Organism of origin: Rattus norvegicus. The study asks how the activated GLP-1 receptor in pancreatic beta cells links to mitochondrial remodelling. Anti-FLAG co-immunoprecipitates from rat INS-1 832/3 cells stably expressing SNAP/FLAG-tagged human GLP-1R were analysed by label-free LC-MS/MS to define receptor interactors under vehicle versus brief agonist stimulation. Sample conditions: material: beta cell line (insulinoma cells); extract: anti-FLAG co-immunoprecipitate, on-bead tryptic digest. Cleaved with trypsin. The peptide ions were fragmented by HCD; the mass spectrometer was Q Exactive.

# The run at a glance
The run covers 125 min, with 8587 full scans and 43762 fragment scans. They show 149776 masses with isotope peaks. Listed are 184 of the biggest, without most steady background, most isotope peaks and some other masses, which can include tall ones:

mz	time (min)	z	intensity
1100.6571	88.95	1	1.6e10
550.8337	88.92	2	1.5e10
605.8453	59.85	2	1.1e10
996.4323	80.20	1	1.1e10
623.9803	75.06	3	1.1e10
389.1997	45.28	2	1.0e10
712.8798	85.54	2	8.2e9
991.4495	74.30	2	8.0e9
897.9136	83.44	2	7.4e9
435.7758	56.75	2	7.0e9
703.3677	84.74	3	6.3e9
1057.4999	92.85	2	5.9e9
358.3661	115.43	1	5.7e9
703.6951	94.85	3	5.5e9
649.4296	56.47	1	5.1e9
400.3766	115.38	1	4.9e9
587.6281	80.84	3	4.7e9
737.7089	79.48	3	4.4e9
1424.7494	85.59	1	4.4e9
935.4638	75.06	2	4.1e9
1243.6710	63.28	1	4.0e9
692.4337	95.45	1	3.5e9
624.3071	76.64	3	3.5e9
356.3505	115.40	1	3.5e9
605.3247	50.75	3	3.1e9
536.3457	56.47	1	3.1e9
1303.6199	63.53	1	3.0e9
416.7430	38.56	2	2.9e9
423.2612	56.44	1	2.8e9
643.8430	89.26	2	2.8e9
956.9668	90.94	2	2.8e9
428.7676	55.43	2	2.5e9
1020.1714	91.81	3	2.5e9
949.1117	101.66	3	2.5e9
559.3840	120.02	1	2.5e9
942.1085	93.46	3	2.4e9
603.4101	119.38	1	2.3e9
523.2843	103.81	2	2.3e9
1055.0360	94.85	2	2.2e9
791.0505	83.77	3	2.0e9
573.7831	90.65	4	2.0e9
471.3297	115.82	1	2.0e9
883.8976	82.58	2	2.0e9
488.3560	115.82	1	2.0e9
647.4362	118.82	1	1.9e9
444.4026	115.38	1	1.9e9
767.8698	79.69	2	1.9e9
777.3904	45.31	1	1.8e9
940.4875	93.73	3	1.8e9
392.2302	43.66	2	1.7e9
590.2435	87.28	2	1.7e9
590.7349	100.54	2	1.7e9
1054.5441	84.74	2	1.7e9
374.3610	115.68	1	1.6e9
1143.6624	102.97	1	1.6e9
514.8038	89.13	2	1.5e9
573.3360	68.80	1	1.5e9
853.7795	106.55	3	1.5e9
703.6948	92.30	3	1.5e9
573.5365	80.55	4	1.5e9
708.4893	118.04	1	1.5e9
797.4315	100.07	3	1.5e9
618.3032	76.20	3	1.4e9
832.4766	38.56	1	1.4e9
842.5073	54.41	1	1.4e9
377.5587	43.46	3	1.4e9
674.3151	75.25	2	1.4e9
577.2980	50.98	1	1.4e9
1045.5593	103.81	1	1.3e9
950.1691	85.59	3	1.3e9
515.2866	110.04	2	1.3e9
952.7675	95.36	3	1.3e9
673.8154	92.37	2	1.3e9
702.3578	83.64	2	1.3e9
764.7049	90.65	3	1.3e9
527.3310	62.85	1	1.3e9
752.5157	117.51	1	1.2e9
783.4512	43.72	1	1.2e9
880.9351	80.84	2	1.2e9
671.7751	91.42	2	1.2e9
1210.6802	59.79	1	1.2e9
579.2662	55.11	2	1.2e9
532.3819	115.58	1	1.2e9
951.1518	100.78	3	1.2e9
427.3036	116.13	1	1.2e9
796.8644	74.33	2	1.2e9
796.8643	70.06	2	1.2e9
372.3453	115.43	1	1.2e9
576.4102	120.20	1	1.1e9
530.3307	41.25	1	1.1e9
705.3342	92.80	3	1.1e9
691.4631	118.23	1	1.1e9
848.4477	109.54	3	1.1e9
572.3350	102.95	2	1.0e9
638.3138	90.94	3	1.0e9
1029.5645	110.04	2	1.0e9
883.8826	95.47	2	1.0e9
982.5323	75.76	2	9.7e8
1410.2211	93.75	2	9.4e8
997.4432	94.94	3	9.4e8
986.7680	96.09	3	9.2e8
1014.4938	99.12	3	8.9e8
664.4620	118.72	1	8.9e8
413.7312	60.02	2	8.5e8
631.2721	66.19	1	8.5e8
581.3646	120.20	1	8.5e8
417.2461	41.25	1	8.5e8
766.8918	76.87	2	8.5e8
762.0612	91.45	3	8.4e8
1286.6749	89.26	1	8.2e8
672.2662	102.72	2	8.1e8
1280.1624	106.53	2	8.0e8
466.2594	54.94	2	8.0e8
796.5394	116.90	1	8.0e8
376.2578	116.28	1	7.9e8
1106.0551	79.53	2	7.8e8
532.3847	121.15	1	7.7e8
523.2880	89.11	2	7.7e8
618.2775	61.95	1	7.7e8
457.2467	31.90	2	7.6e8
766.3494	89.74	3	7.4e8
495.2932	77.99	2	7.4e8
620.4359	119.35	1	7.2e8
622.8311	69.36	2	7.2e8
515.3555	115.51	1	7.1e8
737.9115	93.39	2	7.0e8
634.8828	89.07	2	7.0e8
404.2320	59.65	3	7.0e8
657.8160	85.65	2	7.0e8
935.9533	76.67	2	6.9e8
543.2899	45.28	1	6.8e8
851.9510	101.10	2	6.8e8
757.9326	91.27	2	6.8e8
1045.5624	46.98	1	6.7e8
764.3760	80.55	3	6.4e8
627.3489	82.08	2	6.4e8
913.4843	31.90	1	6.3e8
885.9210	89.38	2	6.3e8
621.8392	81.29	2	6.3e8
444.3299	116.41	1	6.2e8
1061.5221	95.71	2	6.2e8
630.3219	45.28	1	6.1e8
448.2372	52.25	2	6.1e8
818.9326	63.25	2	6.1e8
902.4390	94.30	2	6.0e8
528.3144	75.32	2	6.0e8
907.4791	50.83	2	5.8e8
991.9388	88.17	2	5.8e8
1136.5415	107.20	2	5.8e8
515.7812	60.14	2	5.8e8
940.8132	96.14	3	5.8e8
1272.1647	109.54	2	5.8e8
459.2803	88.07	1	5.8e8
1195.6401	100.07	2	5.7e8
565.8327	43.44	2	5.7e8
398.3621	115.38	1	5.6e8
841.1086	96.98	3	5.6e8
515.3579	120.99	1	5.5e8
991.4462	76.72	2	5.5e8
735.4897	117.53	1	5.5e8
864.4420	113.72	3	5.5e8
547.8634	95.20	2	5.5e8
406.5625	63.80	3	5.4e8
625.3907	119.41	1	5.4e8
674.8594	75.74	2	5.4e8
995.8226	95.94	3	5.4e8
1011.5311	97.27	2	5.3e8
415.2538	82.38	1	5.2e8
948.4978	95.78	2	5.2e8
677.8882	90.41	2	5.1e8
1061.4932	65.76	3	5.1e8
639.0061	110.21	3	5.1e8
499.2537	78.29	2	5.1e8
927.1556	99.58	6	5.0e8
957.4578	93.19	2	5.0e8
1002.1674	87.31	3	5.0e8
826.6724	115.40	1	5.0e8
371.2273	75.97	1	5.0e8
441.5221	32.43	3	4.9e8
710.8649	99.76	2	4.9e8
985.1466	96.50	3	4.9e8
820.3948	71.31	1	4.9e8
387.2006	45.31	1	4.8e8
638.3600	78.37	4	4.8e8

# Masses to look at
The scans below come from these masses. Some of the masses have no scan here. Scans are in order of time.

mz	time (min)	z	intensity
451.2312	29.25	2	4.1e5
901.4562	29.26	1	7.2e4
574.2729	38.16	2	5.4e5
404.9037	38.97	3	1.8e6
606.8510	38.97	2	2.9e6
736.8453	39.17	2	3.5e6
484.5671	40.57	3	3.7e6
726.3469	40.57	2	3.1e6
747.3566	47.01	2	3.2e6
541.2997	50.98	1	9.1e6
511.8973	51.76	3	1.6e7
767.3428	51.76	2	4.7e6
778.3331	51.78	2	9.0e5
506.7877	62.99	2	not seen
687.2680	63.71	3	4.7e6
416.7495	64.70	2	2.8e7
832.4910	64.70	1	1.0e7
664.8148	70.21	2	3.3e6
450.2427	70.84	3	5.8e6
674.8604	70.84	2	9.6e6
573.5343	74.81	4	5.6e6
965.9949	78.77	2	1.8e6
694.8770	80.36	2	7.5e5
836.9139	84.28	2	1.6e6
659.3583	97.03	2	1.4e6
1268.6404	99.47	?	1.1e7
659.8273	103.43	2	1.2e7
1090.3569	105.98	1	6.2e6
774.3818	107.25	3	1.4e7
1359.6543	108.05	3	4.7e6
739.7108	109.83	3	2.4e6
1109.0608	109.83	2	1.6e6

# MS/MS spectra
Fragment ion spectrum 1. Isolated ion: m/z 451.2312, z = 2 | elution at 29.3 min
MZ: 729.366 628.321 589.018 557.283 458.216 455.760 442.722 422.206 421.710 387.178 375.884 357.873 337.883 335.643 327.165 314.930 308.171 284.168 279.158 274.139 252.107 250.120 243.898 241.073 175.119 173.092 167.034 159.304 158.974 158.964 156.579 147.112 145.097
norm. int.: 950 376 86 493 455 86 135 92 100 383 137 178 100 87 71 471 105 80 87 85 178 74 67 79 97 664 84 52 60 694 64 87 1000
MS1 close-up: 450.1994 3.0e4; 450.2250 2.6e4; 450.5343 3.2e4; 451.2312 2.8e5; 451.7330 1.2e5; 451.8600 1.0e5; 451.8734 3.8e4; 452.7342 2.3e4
Ranked matches:
#1 TATAVAHCK | high
Fragment annotation:
| m/z | ion |
|---|---|
| 145.097 | a2 |
| 729.366 | y7 |
| 173.092 | b2 |
| 557.283 | y5 |
| 458.216 | y4 |
| 387.178 | y3 |
| 628.321 | y6 |
| 308.171 | int(VAH) |
| 147.112 | y1 |
| 274.139 | b3 |
| 241.073 | int(HC) |
| 250.120 | y2 |
| 327.165 | b4-18 |

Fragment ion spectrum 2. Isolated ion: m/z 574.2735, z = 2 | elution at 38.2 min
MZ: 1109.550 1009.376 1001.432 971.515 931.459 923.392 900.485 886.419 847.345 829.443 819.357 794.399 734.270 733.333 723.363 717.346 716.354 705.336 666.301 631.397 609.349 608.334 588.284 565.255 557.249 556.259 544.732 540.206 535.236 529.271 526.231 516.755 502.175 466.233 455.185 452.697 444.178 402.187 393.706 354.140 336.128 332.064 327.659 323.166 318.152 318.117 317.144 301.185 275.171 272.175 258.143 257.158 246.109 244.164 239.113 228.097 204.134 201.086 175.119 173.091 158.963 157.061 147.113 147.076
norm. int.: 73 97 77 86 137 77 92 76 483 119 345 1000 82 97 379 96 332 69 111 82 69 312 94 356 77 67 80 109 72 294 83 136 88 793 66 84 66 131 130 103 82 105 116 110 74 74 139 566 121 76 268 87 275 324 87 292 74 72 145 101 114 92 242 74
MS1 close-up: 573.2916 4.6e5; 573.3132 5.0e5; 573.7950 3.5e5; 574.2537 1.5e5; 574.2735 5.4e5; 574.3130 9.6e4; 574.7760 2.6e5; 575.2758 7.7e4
Ranked matches: none found

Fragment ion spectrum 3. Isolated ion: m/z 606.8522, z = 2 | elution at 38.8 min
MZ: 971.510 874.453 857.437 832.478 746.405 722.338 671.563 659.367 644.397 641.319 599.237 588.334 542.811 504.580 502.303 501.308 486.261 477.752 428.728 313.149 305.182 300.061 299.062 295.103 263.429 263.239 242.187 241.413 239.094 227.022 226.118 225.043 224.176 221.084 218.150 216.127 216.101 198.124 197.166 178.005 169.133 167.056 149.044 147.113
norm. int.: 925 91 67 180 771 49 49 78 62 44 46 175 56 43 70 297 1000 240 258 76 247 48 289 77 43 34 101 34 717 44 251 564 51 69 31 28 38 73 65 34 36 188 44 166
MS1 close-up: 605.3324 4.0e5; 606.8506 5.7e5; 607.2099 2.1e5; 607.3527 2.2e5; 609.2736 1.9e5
Ranked matches:
#1 KLPQSASPVSAK | high
Fragment annotation:
| m/z | ion |
|---|---|
| 486.261 | y10^2+ |
| 971.510 | y10 |
| 746.405 | y8 |
| 501.308 | y5 |
| 428.728 | y9-18^2+ |
| 226.118 | int(PQ) |
| 305.182 | y3 |
| 477.752 | y10-17^2+ |
| 588.334 | y6 |
| 147.113 | y1 |
| 242.187 | b2 |
| 874.453 | y9 |
| 659.367 | y7 |
| 313.149 | int(PQS) |
| 198.124 | int(PQ-28) |
| 857.437 | y9-17 |
| 542.811 | y11^2+ |
| 224.176 | b2-18 |
| 218.150 | y2 |

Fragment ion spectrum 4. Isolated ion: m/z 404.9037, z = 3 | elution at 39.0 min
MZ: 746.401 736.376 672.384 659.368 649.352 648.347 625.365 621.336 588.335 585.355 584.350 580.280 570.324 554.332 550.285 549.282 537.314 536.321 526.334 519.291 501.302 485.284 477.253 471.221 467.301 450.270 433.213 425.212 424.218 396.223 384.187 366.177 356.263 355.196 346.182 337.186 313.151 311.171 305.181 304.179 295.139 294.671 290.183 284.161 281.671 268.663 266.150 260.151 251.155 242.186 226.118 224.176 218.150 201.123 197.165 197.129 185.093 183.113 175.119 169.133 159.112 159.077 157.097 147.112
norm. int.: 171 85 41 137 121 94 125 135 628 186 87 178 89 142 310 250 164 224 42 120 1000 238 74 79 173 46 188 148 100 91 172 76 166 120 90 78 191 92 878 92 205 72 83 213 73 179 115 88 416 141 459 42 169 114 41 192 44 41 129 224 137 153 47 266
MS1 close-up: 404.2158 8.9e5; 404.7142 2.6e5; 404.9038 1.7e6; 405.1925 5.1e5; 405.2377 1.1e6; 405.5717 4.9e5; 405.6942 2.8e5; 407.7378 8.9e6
Same neutral mass as scan 3, at another charge and at about the same time. Recurring here: scan 3's b2, y1, y2, y3, y5, y6, y7 and y8.
Ranked matches:
#1 KLPQSASPVSAK | high
Fragment annotation:
| m/z | ion |
|---|---|
| 501.302 | y5 |
| 305.181 | y3 |
| 588.335 | y6 |
| 226.118 | int(PQ) |
| 251.155 | y5^2+ |
| 147.112 | y1 |
| 169.133 | int(PV-28) |
| 536.321 | b5-18 |
| 284.161 | int(SPV) |
| 295.139 | int(PQS-18) |
| 197.129 | int(PV) |
| 313.151 | int(PQS) |
| 268.663 | b5-18^2+ |
| 467.301 | b4 |
| 384.187 | int(PQSA) |
| 746.401 | y8 |
| 218.150 | y2 |
| 159.077 | int(SA) |
| 554.332 | b5 |
| 242.186 | b2 |
| 659.368 | y7 |
| 625.365 | b6 |
| 355.196 | int(ASPV) |
| 266.150 | int(SPV-18) |
| 201.123 | y2-17 |
| 304.179 | b6-18^2+ |
| 396.223 | b8-18^2+ |
| 570.324 | y6-18 |
| 471.221 | int(PQSAS) |
| 477.253 | y10-18^2+ |
| 294.671 | y6^2+ |
| 157.097 | int(SP-28) |
| 450.270 | b4-17 |
| 185.093 | int(SP) |
| 526.334 | a5 |
| 224.176 | b2-18 |

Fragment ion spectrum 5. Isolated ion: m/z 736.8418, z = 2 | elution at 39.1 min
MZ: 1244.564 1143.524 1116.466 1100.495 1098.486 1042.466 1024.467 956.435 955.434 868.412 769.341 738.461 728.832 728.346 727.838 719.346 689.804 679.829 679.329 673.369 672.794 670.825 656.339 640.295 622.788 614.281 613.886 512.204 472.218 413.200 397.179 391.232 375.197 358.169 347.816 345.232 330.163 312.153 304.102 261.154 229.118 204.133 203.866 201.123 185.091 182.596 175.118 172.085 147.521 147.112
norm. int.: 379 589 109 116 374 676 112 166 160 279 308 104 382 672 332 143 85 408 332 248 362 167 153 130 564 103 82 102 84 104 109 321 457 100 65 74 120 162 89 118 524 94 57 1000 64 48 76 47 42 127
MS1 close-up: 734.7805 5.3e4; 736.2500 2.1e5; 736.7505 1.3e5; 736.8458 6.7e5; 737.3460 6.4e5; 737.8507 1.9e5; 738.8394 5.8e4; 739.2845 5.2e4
Ranked matches:
#1 DLTTSSVEKDNGGK plus a sodium ion in place of a proton (+21.982 Da), site not determined | fairly high
Fragment annotation:
| m/z | ion |
|---|---|
| 201.123 | a2 |
| 1042.466 | y10 |
| 1143.524 | y11 |
| 622.788 | y12^2+ |
| 229.118 | b2 |
| 375.197 | y4 |
| 679.829 | y13^2+ isotope |
| 1244.564 | y12 |
| 1098.486 | b10 |
| 727.838 | p-18^2+ |
| 679.329 | y13^2+ |
| 769.341 | y7 |
| 868.412 | y8 |
| 670.825 | y13-17^2+ |
| 956.435 | y9 isotope |
| 312.153 | b3-18 |
| 955.434 | y9 |
| 640.295 | y6 |
| 147.112 | y1 |
| 330.163 | b3 |
| 261.154 | y3 |
| 1024.467 | y10-18 |
| 413.200 | b4-18 |
| 614.281 | y12-17^2+ |
| 512.204 | y5 |
| 358.169 | y4-17 |
| 204.133 | y2 |

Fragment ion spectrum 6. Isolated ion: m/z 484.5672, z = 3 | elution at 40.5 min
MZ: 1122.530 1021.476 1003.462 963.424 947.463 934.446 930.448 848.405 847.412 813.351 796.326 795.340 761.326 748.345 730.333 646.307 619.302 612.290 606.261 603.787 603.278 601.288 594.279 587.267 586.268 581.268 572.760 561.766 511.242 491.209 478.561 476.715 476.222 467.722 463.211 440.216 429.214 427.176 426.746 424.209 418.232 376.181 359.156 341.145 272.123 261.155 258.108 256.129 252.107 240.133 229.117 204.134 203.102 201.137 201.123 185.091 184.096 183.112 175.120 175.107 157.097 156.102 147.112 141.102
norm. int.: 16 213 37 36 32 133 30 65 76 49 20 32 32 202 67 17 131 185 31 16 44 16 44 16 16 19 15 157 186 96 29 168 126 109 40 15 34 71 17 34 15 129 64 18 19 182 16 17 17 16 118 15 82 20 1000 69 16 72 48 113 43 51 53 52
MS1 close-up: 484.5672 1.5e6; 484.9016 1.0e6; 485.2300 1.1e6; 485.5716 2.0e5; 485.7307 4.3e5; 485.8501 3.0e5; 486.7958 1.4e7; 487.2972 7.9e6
Against scan 5, the neutral mass is about 20.99 Da lighter. The peaks in common include that scan's b2, y1, y2 and y3. Shifted by that mass: scan 5's y5 to 491.209, y6 to 619.302, y7 to 748.345, y8 to 847.412, y9 to 934.446.
Ranked matches:
#1 DLTTSSVEKDN(deam)GGK | high
Fragment annotation:
| m/z | ion |
|---|---|
| 201.123 | a2 |
| 1021.476 | y10 |
| 748.345 | y7 |
| 511.242 | y10^2+ |
| 612.290 | y12^2+ |
| 261.155 | y3 |
| 561.766 | y11^2+ |
| 934.446 | y9 |
| 619.302 | y6 |
| 376.181 | y4 |
| 229.117 | b2 |
| 175.107 | int(TT-28) |
| 467.722 | y9^2+ |
| 491.209 | y5 |
| 203.102 | int(TT) |
| 847.412 | y8 |
| 185.091 | int(TT-18) |
| 730.333 | y7-18 |
| 359.156 | y4-17 |
| 147.112 | y1 |
| 603.278 | y12-18^2+ |
| 1003.462 | y10-18 |
| 424.209 | y8^2+ |
| 478.561 | p-18^3+ |
| 587.267 | b6-18 |
| 1122.530 | y11 |
| 601.288 | y6-18 |
| 204.134 | y2 |

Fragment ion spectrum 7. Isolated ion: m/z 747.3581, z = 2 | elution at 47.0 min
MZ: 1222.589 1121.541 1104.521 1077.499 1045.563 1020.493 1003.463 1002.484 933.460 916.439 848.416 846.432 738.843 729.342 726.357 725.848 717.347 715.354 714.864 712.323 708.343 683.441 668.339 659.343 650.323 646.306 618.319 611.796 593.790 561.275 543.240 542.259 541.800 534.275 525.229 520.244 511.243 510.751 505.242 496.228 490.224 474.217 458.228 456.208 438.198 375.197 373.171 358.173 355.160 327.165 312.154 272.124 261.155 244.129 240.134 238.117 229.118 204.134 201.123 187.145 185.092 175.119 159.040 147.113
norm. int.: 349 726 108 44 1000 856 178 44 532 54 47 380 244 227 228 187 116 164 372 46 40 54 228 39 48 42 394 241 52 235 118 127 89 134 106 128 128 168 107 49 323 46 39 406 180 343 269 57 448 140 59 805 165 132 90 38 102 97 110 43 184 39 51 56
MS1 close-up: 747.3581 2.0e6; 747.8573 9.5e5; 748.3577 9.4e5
Relative to scan 5, the neutral mass is about 21.03 Da heavier. The peaks in common include that scan's y1, y2, y3 and y4.
Ranked matches:
#1 (carb)-DLTTSSVEKDNGGK | fairly high
Fragment annotation:
| m/z | ion |
|---|---|
| 1020.493 | y10 |
| 272.124 | b2 |
| 1121.541 | y11 |
| 933.460 | y9 |
| 355.160 | b3-18 |
| 456.208 | b4-18 |
| 618.319 | y6 |
| 846.432 | y8 |
| 1222.589 | y12 |
| 375.197 | y4 |
| 490.224 | y5 |
| 373.171 | b3 |
| 738.843 | p-17^2+ |
| 611.796 | y12^2+ |
| 561.275 | y11^2+ |
| 668.339 | y13^2+ |
| 729.342 | b7-18 |
| 1003.463 | y10-17 |
| 510.751 | y10^2+ |
| 261.155 | y3 |
| 244.129 | a2 |
| 543.240 | b5-18 |
| 201.123 | int(VE-28) |
| 1104.521 | y11-17 |
| 229.118 | int(VE) |
| 204.134 | y2 |
| 358.173 | y4-17 |
| 147.113 | y1 |
| 916.439 | y9-17 |
| 159.040 | b1 |
| 474.217 | b4 |
| 1002.484 | y10-18 |
| 458.228 | y9-18^2+ |

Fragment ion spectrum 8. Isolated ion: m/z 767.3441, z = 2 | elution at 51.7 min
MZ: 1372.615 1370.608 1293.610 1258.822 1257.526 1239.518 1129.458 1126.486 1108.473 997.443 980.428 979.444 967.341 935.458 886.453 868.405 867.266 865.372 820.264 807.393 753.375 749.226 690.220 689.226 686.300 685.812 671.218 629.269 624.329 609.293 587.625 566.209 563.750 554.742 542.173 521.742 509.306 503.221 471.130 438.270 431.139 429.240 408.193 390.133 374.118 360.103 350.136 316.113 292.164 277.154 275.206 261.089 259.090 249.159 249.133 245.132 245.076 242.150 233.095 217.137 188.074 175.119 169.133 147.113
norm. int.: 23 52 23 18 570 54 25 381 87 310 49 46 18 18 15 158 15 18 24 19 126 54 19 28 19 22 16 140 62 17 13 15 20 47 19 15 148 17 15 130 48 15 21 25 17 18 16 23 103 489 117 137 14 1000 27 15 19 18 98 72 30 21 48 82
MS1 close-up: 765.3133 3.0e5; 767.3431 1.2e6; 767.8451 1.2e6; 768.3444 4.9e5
Ranked matches:
#1 YLMEEDEDAYKK | high
Fragment annotation:
| m/z | ion |
|---|---|
| 249.159 | a2 |
| 1257.526 | y10 |
| 277.154 | b2 |
| 1126.486 | y9 |
| 997.443 | y8 |
| 868.405 | y7 |
| 509.306 | y4 |
| 629.269 | y10^2+ |
| 261.089 | int(ME) |
| 438.270 | y3 |
| 753.375 | y6 |
| 275.206 | y2 |
| 292.164 | int(YK) |
| 233.095 | int(ME-28) |
| 1108.473 | y9-18 |
| 147.113 | y1 |
| 217.137 | int(LM-28) |
| 624.329 | y5 |
| 1239.518 | y10-18 |
| 1370.608 | y11 |
| 980.428 | y8-17 |
| 431.139 | int(DEDA) |
| 554.742 | y9-18^2+ |
| 979.444 | y8-18 |
| 390.133 | int(MEE) |
| 316.113 | int(EDA) |
| 685.812 | y11^2+ |
| 408.193 | b3 |
| 563.750 | y9^2+ |
| 245.076 | int(ED) |
| 360.103 | int(DED) |
| 374.118 | int(EED) |
| 350.136 | int(DAY) |
| 245.132 | int(LM) |
| 259.090 | int(EE) |

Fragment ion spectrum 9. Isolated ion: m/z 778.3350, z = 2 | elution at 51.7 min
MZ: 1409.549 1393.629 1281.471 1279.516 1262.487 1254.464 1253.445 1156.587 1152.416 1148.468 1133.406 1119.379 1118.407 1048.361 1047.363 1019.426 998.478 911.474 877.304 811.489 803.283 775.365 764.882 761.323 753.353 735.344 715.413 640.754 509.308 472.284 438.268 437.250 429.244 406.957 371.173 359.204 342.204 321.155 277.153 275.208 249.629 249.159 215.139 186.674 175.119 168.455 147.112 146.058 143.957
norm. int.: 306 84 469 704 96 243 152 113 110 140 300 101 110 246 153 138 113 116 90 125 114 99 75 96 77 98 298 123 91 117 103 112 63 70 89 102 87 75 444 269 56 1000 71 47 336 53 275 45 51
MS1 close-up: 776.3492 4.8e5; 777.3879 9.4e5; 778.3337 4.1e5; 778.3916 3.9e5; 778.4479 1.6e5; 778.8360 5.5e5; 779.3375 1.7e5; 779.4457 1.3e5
Compared with scan 8, this peptide measures about 21.98 Da heavier. Recurring here: that scan's b2, y1, y2, y3 and y4. Moved by the same mass: that scan's y6 to 775.365, y8 to 1019.426, y9 to 1148.468, y10 to 1279.516.
Ranked matches:
#1 YLMEEDEDAYKK with a sodium ion in place of a proton (+21.982 Da) (unlocalised) | fairly high
Fragment annotation:
| m/z | ion |
|---|---|
| 249.159 | a2 |
| 1279.516 | y10 |
| 1281.471 | b10 |
| 277.153 | b2 |
| 1409.549 | b11 |
| 147.112 | y1 |
| 275.208 | y2 |
| 1047.363 | b8 |
| 1148.468 | y9 |
| 1019.426 | y8 |
| 1118.407 | b9 |
| 438.268 | y3 |
| 775.365 | y6 |
| 1262.487 | y10-17 |
| 509.308 | y4 |

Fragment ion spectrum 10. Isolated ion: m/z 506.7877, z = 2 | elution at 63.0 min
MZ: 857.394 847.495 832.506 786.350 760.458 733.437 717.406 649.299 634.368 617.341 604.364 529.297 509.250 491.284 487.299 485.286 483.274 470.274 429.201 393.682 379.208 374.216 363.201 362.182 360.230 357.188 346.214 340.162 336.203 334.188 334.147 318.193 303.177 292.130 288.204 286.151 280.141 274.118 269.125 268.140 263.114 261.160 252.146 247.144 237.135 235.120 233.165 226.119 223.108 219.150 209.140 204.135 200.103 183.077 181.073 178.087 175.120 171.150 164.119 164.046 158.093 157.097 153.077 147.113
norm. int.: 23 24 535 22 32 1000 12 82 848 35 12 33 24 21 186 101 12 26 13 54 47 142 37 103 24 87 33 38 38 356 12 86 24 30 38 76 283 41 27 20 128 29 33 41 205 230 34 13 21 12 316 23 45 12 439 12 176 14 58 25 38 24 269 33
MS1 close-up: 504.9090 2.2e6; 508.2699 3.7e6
Ranked matches:
#1 (carb)-HVVFIAQR | fairly high
Fragment annotation:
| m/z | ion |
|---|---|
| 733.437 | y6 |
| 634.368 | y5 |
| 832.506 | y7 |
| 181.073 | b1 |
| 280.141 | b2 |
| 153.077 | a1 |
| 487.299 | y4 |
| 175.120 | y1 |
| 374.216 | y3 |
| 357.188 | y3-17 |
| 286.151 | y2-17 |
| 379.208 | b3 |
| 200.103 | int(AQ) |
| 247.144 | int(VF) |
| 158.093 | y1-17 |
| 617.341 | y5-17 |
| 233.165 | int(FI-28) |
| 252.146 | a2 |
| 346.214 | int(VVF) |
| 261.160 | int(FI) |
| 470.274 | y4-17 |
| 303.177 | y2 |
| 360.230 | int(VFI) |
| 219.150 | int(VF-28) |

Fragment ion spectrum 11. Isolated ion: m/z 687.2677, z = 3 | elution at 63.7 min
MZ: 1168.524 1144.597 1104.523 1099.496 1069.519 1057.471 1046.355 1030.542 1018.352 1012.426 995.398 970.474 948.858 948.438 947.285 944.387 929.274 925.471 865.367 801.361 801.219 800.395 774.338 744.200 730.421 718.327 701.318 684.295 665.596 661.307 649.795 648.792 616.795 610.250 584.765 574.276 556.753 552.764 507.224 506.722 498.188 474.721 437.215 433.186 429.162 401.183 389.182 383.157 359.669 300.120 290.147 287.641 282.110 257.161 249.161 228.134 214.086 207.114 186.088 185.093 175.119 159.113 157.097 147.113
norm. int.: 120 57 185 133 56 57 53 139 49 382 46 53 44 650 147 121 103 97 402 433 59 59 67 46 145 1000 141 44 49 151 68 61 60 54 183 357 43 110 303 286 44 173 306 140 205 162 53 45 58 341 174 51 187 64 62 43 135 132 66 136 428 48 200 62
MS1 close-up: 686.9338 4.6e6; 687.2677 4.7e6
Ranked matches:
#1 ECPSDECGAGVFM(ox)GSHFDR | high
Fragment annotation:
| m/z | ion |
|---|---|
| 718.327 | y6 |
| 948.438 | y8-64 |
| 801.361 | y7-64 |
| 175.119 | y1 |
| 865.367 | y7 |
| 1012.426 | y8 |
| 574.276 | y4 |
| 300.120 | int(PSD) |
| 437.215 | y3 |
| 507.224 | y8^2+ isotope |
| 506.722 | y8^2+ |
| 429.162 | int(PSDE) |
| 157.097 | int(GV) |
| 282.110 | int(PSD-18) |
| 1104.523 | y10-64 |
| 584.765 | y10^2+ |
| 290.147 | y2 |
| 474.721 | y8-64^2+ |
| 661.307 | y5 |
| 433.186 | y7^2+ |
| 185.093 | int(PS) |
| 1168.524 | y10 |
| 552.764 | y10-64^2+ |
| 186.088 | int(GAG) |
| 648.792 | y12^2+ |
| 616.795 | y12-64^2+ |
| 359.669 | y6^2+ |
| 287.641 | y4^2+ |
| 995.398 | y8-17 |
| 228.134 | int(AGV) |

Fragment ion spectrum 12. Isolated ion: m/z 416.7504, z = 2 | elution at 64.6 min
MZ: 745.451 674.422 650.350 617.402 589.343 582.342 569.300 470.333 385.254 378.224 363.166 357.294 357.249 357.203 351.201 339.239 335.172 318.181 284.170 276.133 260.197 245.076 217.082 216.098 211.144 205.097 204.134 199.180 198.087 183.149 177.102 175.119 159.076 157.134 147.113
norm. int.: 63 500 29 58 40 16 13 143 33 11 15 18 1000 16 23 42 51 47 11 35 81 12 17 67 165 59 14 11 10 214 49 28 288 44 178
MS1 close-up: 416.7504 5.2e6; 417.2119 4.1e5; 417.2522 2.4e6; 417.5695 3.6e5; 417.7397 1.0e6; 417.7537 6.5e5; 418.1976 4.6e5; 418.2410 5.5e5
Ranked matches:
#1 SAGFIPIK | high
Fragment annotation:
| m/z | ion |
|---|---|
| 357.249 | y3 |
| 674.422 | y6 |
| 159.076 | b2 |
| 183.149 | int(IP-28) |
| 147.113 | y1 |
| 211.144 | int(IP) |
| 470.333 | y4 |
| 260.197 | y2 |
| 216.098 | b3 |
| 205.097 | int(GF) |
| 617.402 | y5 |
| 335.172 | a4 |
| 177.102 | int(GF-28) |
| 318.181 | int(GFI) |
| 339.239 | y3-18 |
| 276.133 | int(AGF) |
| 363.166 | b4 |
| 198.087 | b3-18 |

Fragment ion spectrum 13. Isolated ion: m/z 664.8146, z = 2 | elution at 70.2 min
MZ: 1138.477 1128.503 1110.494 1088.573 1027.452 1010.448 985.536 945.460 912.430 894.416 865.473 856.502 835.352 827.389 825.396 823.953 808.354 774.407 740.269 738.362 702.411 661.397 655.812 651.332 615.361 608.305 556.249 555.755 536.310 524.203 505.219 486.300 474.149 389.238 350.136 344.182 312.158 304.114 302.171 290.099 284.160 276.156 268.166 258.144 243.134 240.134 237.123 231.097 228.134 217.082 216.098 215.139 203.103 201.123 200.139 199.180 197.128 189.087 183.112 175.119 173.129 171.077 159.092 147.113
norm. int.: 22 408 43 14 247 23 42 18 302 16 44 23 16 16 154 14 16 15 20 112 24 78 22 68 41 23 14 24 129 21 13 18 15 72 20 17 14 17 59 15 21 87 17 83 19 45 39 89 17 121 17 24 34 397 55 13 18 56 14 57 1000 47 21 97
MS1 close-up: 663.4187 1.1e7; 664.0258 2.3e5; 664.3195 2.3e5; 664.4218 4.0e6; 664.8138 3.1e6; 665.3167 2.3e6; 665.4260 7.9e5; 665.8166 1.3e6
Ranked matches:
#1 SLTDSSSDFLEK | high
Fragment annotation:
| m/z | ion |
|---|---|
| 173.129 | a2 |
| 1128.503 | y10 |
| 201.123 | b2 |
| 912.430 | y8 |
| 1027.452 | y9 |
| 825.396 | y7 |
| 536.310 | y4 |
| 217.082 | int(TD) |
| 738.362 | y6 |
| 147.113 | y1 |
| 276.156 | y2 |
| 258.144 | y2-18 |
| 389.238 | y3 |
| 651.332 | y5 |
| 302.171 | b3 |
| 189.087 | int(TD-28) |
| 1110.494 | y10-18 |
| 215.139 | int(LT) |
| 555.755 | y10-18^2+ |
| 655.812 | p-18^2+ |
| 284.160 | b3-18 |
| 350.136 | int(SDF) |
| 243.134 | int(LE) |
| 197.128 | int(LT-18) |
| 304.114 | int(TDS) |
| 894.416 | y8-18 |
| 290.099 | int(DSS) |
| 183.112 | b2-18 |

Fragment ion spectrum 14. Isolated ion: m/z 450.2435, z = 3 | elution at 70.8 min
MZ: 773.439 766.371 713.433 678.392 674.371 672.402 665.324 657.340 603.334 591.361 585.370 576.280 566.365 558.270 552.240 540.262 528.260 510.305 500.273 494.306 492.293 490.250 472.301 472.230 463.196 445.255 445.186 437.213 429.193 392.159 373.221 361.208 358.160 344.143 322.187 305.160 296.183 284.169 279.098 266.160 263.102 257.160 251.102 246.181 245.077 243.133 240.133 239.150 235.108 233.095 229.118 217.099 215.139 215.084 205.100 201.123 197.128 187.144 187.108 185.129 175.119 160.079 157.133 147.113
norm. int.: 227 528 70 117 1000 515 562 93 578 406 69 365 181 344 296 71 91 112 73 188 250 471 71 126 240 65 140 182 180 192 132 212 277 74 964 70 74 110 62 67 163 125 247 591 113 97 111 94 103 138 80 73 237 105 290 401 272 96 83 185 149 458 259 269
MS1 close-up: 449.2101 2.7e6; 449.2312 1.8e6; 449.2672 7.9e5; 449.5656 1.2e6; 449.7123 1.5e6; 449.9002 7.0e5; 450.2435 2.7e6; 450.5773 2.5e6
Ranked matches:
#1 KQC(diox)ALVALEDVK | fairly high
Fragment annotation:
| m/z | ion |
|---|---|
| 674.371 | y6 |
| 246.181 | y2 |
| 603.334 | y5 |
| 490.250 | y4 |
| 576.280 | b5 |
| 558.270 | b5-18 |
| 358.160 | int(LED) |
| 147.113 | y1 |
| 463.196 | b4 |
| 773.439 | y7 |
| 361.208 | y3 |
| 392.159 | b3 |
| 445.186 | b4-18 |
| 257.160 | b2 |
| 240.133 | b2-17 |
| 239.150 | b2-18 |
| 657.340 | b6-18 |
| 344.143 | int(EDV) |

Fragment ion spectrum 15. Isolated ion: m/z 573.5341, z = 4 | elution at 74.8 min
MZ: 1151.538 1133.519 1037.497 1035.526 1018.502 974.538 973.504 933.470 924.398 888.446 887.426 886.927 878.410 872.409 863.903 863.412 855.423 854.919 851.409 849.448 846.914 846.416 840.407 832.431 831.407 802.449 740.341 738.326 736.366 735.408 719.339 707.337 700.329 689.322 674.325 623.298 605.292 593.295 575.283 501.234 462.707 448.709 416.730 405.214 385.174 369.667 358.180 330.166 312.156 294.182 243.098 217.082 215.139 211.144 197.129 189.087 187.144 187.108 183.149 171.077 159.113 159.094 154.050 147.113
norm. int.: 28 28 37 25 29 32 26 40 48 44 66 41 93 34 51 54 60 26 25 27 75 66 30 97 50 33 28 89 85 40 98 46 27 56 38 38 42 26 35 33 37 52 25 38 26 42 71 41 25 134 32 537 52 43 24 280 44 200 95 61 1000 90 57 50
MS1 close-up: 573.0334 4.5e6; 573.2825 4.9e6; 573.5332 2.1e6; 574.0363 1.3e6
Ranked matches: unknown

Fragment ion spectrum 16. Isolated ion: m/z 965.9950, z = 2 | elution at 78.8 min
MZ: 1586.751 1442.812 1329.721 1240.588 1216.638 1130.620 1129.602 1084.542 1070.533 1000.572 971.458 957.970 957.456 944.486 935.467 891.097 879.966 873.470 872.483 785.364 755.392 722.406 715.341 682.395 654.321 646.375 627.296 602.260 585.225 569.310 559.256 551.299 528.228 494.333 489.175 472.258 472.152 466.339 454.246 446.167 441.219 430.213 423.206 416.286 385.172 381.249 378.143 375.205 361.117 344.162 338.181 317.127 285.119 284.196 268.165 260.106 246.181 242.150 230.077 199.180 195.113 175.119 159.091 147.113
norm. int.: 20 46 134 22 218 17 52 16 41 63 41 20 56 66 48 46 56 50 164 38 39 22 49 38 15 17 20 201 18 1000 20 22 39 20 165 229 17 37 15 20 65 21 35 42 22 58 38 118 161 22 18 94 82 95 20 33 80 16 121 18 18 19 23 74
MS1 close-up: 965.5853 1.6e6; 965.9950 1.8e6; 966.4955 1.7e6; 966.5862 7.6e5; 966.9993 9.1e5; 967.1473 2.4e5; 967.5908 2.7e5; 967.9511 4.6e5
Ranked matches:
#1 (carb)-EGMQLISEKPETEAVVK | fairly high
Fragment annotation:
| m/z | ion |
|---|---|
| 1216.638 | y11 |
| 602.260 | b5 |
| 489.175 | b4 |
| 361.117 | b3 |
| 1329.721 | y12 |
| 230.077 | b2 |
| 317.127 | int(GMQ) |
| 246.181 | y2 |
| 147.113 | y1 |
| 1000.572 | y9 |
| 879.966 | y16^2+ |
| 1129.602 | y10 |
| 715.341 | b6 |
| 1442.812 | y13 |
| 416.286 | y4 |
| 528.228 | int(PETEA) |
| 430.213 | int(GMQL) |
| 627.296 | int(PETEAV) |
| 472.152 | b4-17 |
| 646.375 | y6 |

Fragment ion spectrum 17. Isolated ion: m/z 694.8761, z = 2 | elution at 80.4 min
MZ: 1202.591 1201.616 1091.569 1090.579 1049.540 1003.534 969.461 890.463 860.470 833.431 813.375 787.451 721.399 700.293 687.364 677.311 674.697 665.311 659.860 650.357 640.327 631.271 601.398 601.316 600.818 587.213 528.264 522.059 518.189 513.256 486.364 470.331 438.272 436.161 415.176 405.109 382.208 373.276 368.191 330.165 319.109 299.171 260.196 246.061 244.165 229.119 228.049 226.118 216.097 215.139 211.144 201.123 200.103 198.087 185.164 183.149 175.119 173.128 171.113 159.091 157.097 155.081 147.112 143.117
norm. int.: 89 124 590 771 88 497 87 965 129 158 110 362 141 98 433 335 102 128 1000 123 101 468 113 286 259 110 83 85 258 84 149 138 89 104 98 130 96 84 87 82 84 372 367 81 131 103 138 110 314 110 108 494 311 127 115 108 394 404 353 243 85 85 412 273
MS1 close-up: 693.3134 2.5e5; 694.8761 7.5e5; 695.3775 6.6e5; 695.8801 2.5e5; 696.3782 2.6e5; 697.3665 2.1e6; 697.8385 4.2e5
Ranked matches:
#1 VAQSLCGEDLIIK | high
Fragment annotation:
| m/z | ion |
|---|---|
| 890.463 | y8 |
| 1090.579 | y10 |
| 1003.534 | y9 |
| 147.112 | y1 |
| 299.171 | b3 |
| 260.196 | y2 |
| 787.451 | y7 |
| 171.113 | b2 |
| 601.316 | y11-17^2+ |
| 143.117 | a2 |
| 600.818 | y11-18^2+ |
| 486.364 | y4 |
| 405.109 | int(CGED) |
| 1201.616 | y11-17 |
| 601.398 | y5 |
| 368.191 | b4-18 |
| 373.276 | y3 |

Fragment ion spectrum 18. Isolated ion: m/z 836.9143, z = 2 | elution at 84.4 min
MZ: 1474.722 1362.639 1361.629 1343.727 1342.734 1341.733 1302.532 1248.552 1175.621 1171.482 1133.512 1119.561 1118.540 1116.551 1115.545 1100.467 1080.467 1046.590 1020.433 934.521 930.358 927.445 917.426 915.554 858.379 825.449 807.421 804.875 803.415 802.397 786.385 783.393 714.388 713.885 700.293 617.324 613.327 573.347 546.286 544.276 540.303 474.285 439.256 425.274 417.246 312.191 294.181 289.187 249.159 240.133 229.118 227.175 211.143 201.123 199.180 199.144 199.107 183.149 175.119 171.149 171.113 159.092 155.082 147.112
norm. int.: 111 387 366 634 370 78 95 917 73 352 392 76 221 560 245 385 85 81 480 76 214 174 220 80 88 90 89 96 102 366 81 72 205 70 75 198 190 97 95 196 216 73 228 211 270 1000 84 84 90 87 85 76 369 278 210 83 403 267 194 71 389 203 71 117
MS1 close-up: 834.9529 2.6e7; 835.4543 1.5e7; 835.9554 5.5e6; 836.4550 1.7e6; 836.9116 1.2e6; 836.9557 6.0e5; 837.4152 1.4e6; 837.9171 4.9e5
Ranked matches:
#1 TPLIDLCDGQAEQAAK | high
Fragment annotation:
| m/z | ion |
|---|---|
| 312.191 | b3 |
| 1248.552 | y12 |
| 1020.433 | y10 |
| 199.107 | b2 |
| 1133.512 | y11 |
| 171.113 | a2 |
| 1362.639 | y13 isotope |
| 211.143 | int(PL) |
| 802.397 | y8 |
| 1361.629 | y13 |
| 201.123 | y2-17 |
| 417.246 | y4 |
| 183.149 | int(PL-28) |
| 439.256 | int(PLID) |
| 917.426 | y9 |
| 540.303 | b5 |
| 425.274 | b4 |
| 199.180 | int(LI-28) |
| 617.324 | y6 |
| 147.112 | y1 |
| 1474.722 | y14 |
| 546.286 | y5 |
| 229.118 | int(ID) |
| 294.181 | b3-18 |
| 289.187 | y3 |
| 786.385 | y15^2+ |
| 227.175 | int(LI) |

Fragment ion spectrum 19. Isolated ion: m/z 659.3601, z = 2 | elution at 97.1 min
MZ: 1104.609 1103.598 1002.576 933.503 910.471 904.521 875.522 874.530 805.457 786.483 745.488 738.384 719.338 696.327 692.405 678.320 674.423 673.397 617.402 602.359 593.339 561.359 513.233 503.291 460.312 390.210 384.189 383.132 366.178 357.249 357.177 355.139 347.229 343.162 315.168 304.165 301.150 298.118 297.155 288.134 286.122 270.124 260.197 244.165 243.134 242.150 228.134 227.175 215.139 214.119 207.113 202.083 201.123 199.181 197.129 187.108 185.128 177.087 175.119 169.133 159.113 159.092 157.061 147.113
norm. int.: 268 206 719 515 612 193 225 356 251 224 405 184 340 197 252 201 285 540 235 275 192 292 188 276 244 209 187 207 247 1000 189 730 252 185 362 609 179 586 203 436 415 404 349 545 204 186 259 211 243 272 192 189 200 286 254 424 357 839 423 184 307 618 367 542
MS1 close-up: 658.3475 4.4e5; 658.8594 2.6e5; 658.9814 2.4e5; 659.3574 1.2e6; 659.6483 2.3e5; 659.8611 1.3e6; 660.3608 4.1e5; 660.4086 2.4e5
Ranked matches:
#1 INDAVECLLSLK | fairly high
Fragment annotation:
| m/z | ion |
|---|---|
| 147.113 | y1 |
| 315.168 | a3 |
| 260.197 | y2 |
| 228.134 | b2 |
| 347.229 | y3 |
| 805.457 | y7 |
| 460.312 | y4 |
| 904.521 | y8 |
| 343.162 | b3 |

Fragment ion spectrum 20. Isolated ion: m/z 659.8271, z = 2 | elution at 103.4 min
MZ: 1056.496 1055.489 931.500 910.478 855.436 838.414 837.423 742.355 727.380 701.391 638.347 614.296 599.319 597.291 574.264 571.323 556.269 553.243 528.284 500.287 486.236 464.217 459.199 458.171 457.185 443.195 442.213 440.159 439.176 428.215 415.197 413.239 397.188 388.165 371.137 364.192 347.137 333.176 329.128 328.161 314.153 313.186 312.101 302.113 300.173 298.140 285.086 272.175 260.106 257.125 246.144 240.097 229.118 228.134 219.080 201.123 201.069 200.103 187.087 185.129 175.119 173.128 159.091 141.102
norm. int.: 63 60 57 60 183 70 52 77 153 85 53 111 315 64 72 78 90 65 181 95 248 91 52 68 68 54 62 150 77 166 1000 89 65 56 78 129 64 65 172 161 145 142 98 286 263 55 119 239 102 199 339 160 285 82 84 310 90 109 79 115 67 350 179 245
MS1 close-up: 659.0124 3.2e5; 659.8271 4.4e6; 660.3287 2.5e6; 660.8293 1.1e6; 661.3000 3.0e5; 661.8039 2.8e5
Ranked matches:
#1 IWDLAQQMSLN | high
Fragment annotation:
| m/z | ion |
|---|---|
| 415.197 | b3 |
| 173.128 | int(SL-28) |
| 246.144 | y2 |
| 599.319 | b5 |
| 201.123 | int(SL) |
| 302.113 | int(WD) |
| 229.118 | y2-17 |
| 300.173 | b2 |
| 486.236 | int(WDLA) |
| 272.175 | a2 |
| 257.125 | int(QQ) |
| 855.436 | b7 |
| 528.284 | b4 |
| 159.091 | immonium W |
| 329.128 | int(QMS-18) |
| 428.215 | int(DLAQ) |
| 328.161 | int(AQQ) |
| 727.380 | b6 |
| 313.186 | int(LAQ) |
| 185.129 | int(LA) |
| 200.103 | int(AQ) |
| 260.106 | int(QM) |
| 500.287 | a4 |
| 464.217 | y4 |
| 201.069 | int(MS-18) |
| 219.080 | int(MS) |
| 228.134 | y2-18 |
| 571.323 | a5 |
| 574.264 | y5-18 |
| 838.414 | b7-17 |
| 333.176 | y3 |
| 397.188 | b3-18 |
| 347.137 | int(QMS) |
| 1056.496 | b9-18 isotope |
| 1055.489 | b9-18 |
| 388.165 | int(QQM) |
| 459.199 | int(AQQM) |
| 837.423 | b7-18 |

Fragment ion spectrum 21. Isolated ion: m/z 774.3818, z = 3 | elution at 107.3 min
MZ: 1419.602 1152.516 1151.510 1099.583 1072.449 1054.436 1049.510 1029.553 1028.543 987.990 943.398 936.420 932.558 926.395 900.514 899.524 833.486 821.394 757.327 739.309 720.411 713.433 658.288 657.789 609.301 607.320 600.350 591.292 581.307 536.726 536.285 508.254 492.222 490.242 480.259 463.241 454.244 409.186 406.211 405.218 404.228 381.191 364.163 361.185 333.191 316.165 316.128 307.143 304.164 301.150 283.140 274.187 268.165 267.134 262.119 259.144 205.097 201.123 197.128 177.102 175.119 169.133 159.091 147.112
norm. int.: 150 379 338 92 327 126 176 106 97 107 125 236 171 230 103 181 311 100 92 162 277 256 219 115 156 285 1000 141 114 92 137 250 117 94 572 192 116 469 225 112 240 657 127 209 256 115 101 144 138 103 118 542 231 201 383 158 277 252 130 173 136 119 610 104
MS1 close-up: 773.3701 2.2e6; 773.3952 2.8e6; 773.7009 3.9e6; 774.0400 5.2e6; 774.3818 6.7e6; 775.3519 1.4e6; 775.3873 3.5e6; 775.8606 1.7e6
Ranked matches:
#1 EQQHSFWEFAEWIPVAWK at M+3 | fairly high
Fragment annotation:
| m/z | ion |
|---|---|
| 600.350 | y5 |
| 159.091 | immonium W |
| 262.119 | b4^2+ |
| 1072.449 | b8 |
| 713.433 | y6 |
| 333.191 | y2 |
| 404.228 | y3 |
| 268.165 | int(PVA) |
| 899.524 | y7 |
| 739.309 | b6-18 |
| 1419.602 | b11 |
| 1054.436 | b8-18 |
| 943.398 | b7 |
| 454.244 | int(PVAW) |
| 316.165 | y2-17 |
| 1029.553 | y8 isotope |
| 147.112 | y1 |
| 1028.543 | y8 |
| 757.327 | b6 |
| 1099.583 | y9 |
| 536.726 | b8^2+ |

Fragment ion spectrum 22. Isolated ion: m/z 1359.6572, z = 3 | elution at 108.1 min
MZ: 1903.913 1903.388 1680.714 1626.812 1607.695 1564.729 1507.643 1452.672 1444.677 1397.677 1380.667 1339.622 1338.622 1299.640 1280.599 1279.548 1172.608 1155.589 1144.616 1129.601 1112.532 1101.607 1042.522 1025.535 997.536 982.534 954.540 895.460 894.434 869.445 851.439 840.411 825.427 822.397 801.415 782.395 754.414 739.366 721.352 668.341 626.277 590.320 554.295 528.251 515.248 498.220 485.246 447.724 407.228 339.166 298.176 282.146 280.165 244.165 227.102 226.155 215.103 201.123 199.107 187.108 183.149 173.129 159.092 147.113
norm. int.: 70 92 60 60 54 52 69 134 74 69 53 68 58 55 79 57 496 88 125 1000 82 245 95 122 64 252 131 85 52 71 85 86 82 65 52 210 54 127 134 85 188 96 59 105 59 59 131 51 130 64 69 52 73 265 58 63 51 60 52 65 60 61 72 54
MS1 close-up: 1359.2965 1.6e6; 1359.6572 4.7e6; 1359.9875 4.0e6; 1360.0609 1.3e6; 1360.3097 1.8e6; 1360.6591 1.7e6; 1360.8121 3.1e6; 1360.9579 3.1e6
Ranked matches:
#1 TVAKVELSDHVCDVVFALFDCDGNGELSNKEFVSIM(ox)K at M+2 | low
Fragment annotation:
| m/z | ion |
|---|---|
| 244.165 | a3 |
| 407.228 | y3 |
| 590.320 | b11^2+ |
| 851.439 | y7-18 |
| 1280.599 | b24-18^2+ |
| 869.445 | y7 |
| 1397.677 | b13 |
| 1339.622 | y24^2+ |
| 997.536 | y8 |
| 173.129 | a2 |
| 201.123 | b2 |
| 147.113 | y1 |
| 1380.667 | b13-17 |

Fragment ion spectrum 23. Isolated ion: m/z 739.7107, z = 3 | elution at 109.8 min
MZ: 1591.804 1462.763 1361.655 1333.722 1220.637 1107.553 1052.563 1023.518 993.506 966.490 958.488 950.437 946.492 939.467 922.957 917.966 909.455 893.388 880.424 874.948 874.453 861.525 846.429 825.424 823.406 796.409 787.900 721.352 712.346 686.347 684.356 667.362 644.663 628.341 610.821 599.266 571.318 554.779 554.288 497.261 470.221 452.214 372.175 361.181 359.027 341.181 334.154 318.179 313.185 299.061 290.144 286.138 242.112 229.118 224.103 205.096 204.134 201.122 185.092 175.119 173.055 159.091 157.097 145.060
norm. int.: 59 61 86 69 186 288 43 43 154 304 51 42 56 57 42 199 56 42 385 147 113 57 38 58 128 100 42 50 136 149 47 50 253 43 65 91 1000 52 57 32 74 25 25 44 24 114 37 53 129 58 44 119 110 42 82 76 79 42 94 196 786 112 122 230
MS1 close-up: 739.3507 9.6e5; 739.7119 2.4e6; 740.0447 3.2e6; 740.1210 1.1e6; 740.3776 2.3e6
Ranked matches:
#1 (carb)-ELPSGVEELLNLGHDPLADR | fairly high
Fragment annotation:
| m/z | ion |
|---|---|
| 571.318 | y5 |
| 173.055 | b1 |
| 880.424 | y8 |
| 966.490 | y18^2+ |
| 1107.553 | y10 |
| 644.663 | y18^3+ |
| 145.060 | a1 |
| 917.966 | y17^2+ |
| 175.119 | y1 |
| 1220.637 | y11 |
| 993.506 | y9 |
| 686.347 | y6 |
| 874.948 | y16^2+ isotope |
| 823.406 | y7 |
| 157.097 | int(GV) |
| 286.138 | b2 |
| 341.181 | int(PSGV) |
| 874.453 | y16^2+ |
| 242.112 | int(PSG) |
| 796.409 | y14^2+ |
| 185.092 | int(PS) |
| 599.266 | int(PSGVEE) |
| 224.103 | int(PSG-18) |
| 470.221 | b4 |
| 1333.722 | y12 |
| 610.821 | y11^2+ |
| 1462.763 | y13 |
| 1591.804 | y14 |
| 909.455 | y17-17^2+ |
| 667.362 | y12^2+ |
| 361.181 | y3 |
| 290.144 | y2 |
| 201.122 | int(VE-28) |
| 229.118 | int(VE) |
| 787.900 | y14-17^2+ |
| 497.261 | y9^2+ |
| 372.175 | int(EEL) |
| 452.214 | b4-18 |

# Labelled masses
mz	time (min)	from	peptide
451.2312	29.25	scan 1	TATAVAHCK
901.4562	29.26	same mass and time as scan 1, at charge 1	TATAVAHCK
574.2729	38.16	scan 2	unassigned
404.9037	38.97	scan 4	KLPQSASPVSAK
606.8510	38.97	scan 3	KLPQSASPVSAK
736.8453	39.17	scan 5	DLTTSSVEKDNGGK with a sodium ion in place of a proton (+21.982 Da); the site is not settled
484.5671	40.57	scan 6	DLTTSSVEKDN(deam)GGK
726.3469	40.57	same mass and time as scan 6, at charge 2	DLTTSSVEKDN(deam)GGK
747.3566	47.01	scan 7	(carb)-DLTTSSVEKDNGGK
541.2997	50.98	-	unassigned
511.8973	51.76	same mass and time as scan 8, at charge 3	YLMEEDEDAYKK
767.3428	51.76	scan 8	YLMEEDEDAYKK
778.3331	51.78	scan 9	YLMEEDEDAYKK and a sodium ion in place of a proton (+21.982 Da), position not fixed by the fragments
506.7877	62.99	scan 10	(carb)-HVVFIAQR
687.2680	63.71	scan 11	ECPSDECGAGVFM(ox)GSHFDR
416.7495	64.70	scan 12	SAGFIPIK
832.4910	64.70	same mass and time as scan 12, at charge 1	SAGFIPIK
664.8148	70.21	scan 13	SLTDSSSDFLEK
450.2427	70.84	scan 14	KQC(diox)ALVALEDVK
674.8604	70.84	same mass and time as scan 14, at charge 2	KQC(diox)ALVALEDVK
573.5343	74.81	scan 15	unassigned
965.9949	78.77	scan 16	(carb)-EGMQLISEKPETEAVVK
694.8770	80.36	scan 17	VAQSLCGEDLIIK
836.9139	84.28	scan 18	TPLIDLCDGQAEQAAK
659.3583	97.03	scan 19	INDAVECLLSLK
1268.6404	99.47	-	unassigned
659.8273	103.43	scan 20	IWDLAQQMSLN
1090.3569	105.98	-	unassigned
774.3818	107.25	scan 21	EQQHSFWEFAEWIPVAWK at M+3
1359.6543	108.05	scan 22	TVAKVELSDHVCDVVFALFDCDGNGELSNKEFVSIM(ox)K at M+2 (uncertain)
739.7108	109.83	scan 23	(carb)-ELPSGVEELLNLGHDPLADR
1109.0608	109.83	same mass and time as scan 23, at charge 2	(carb)-ELPSGVEELLNLGHDPLADR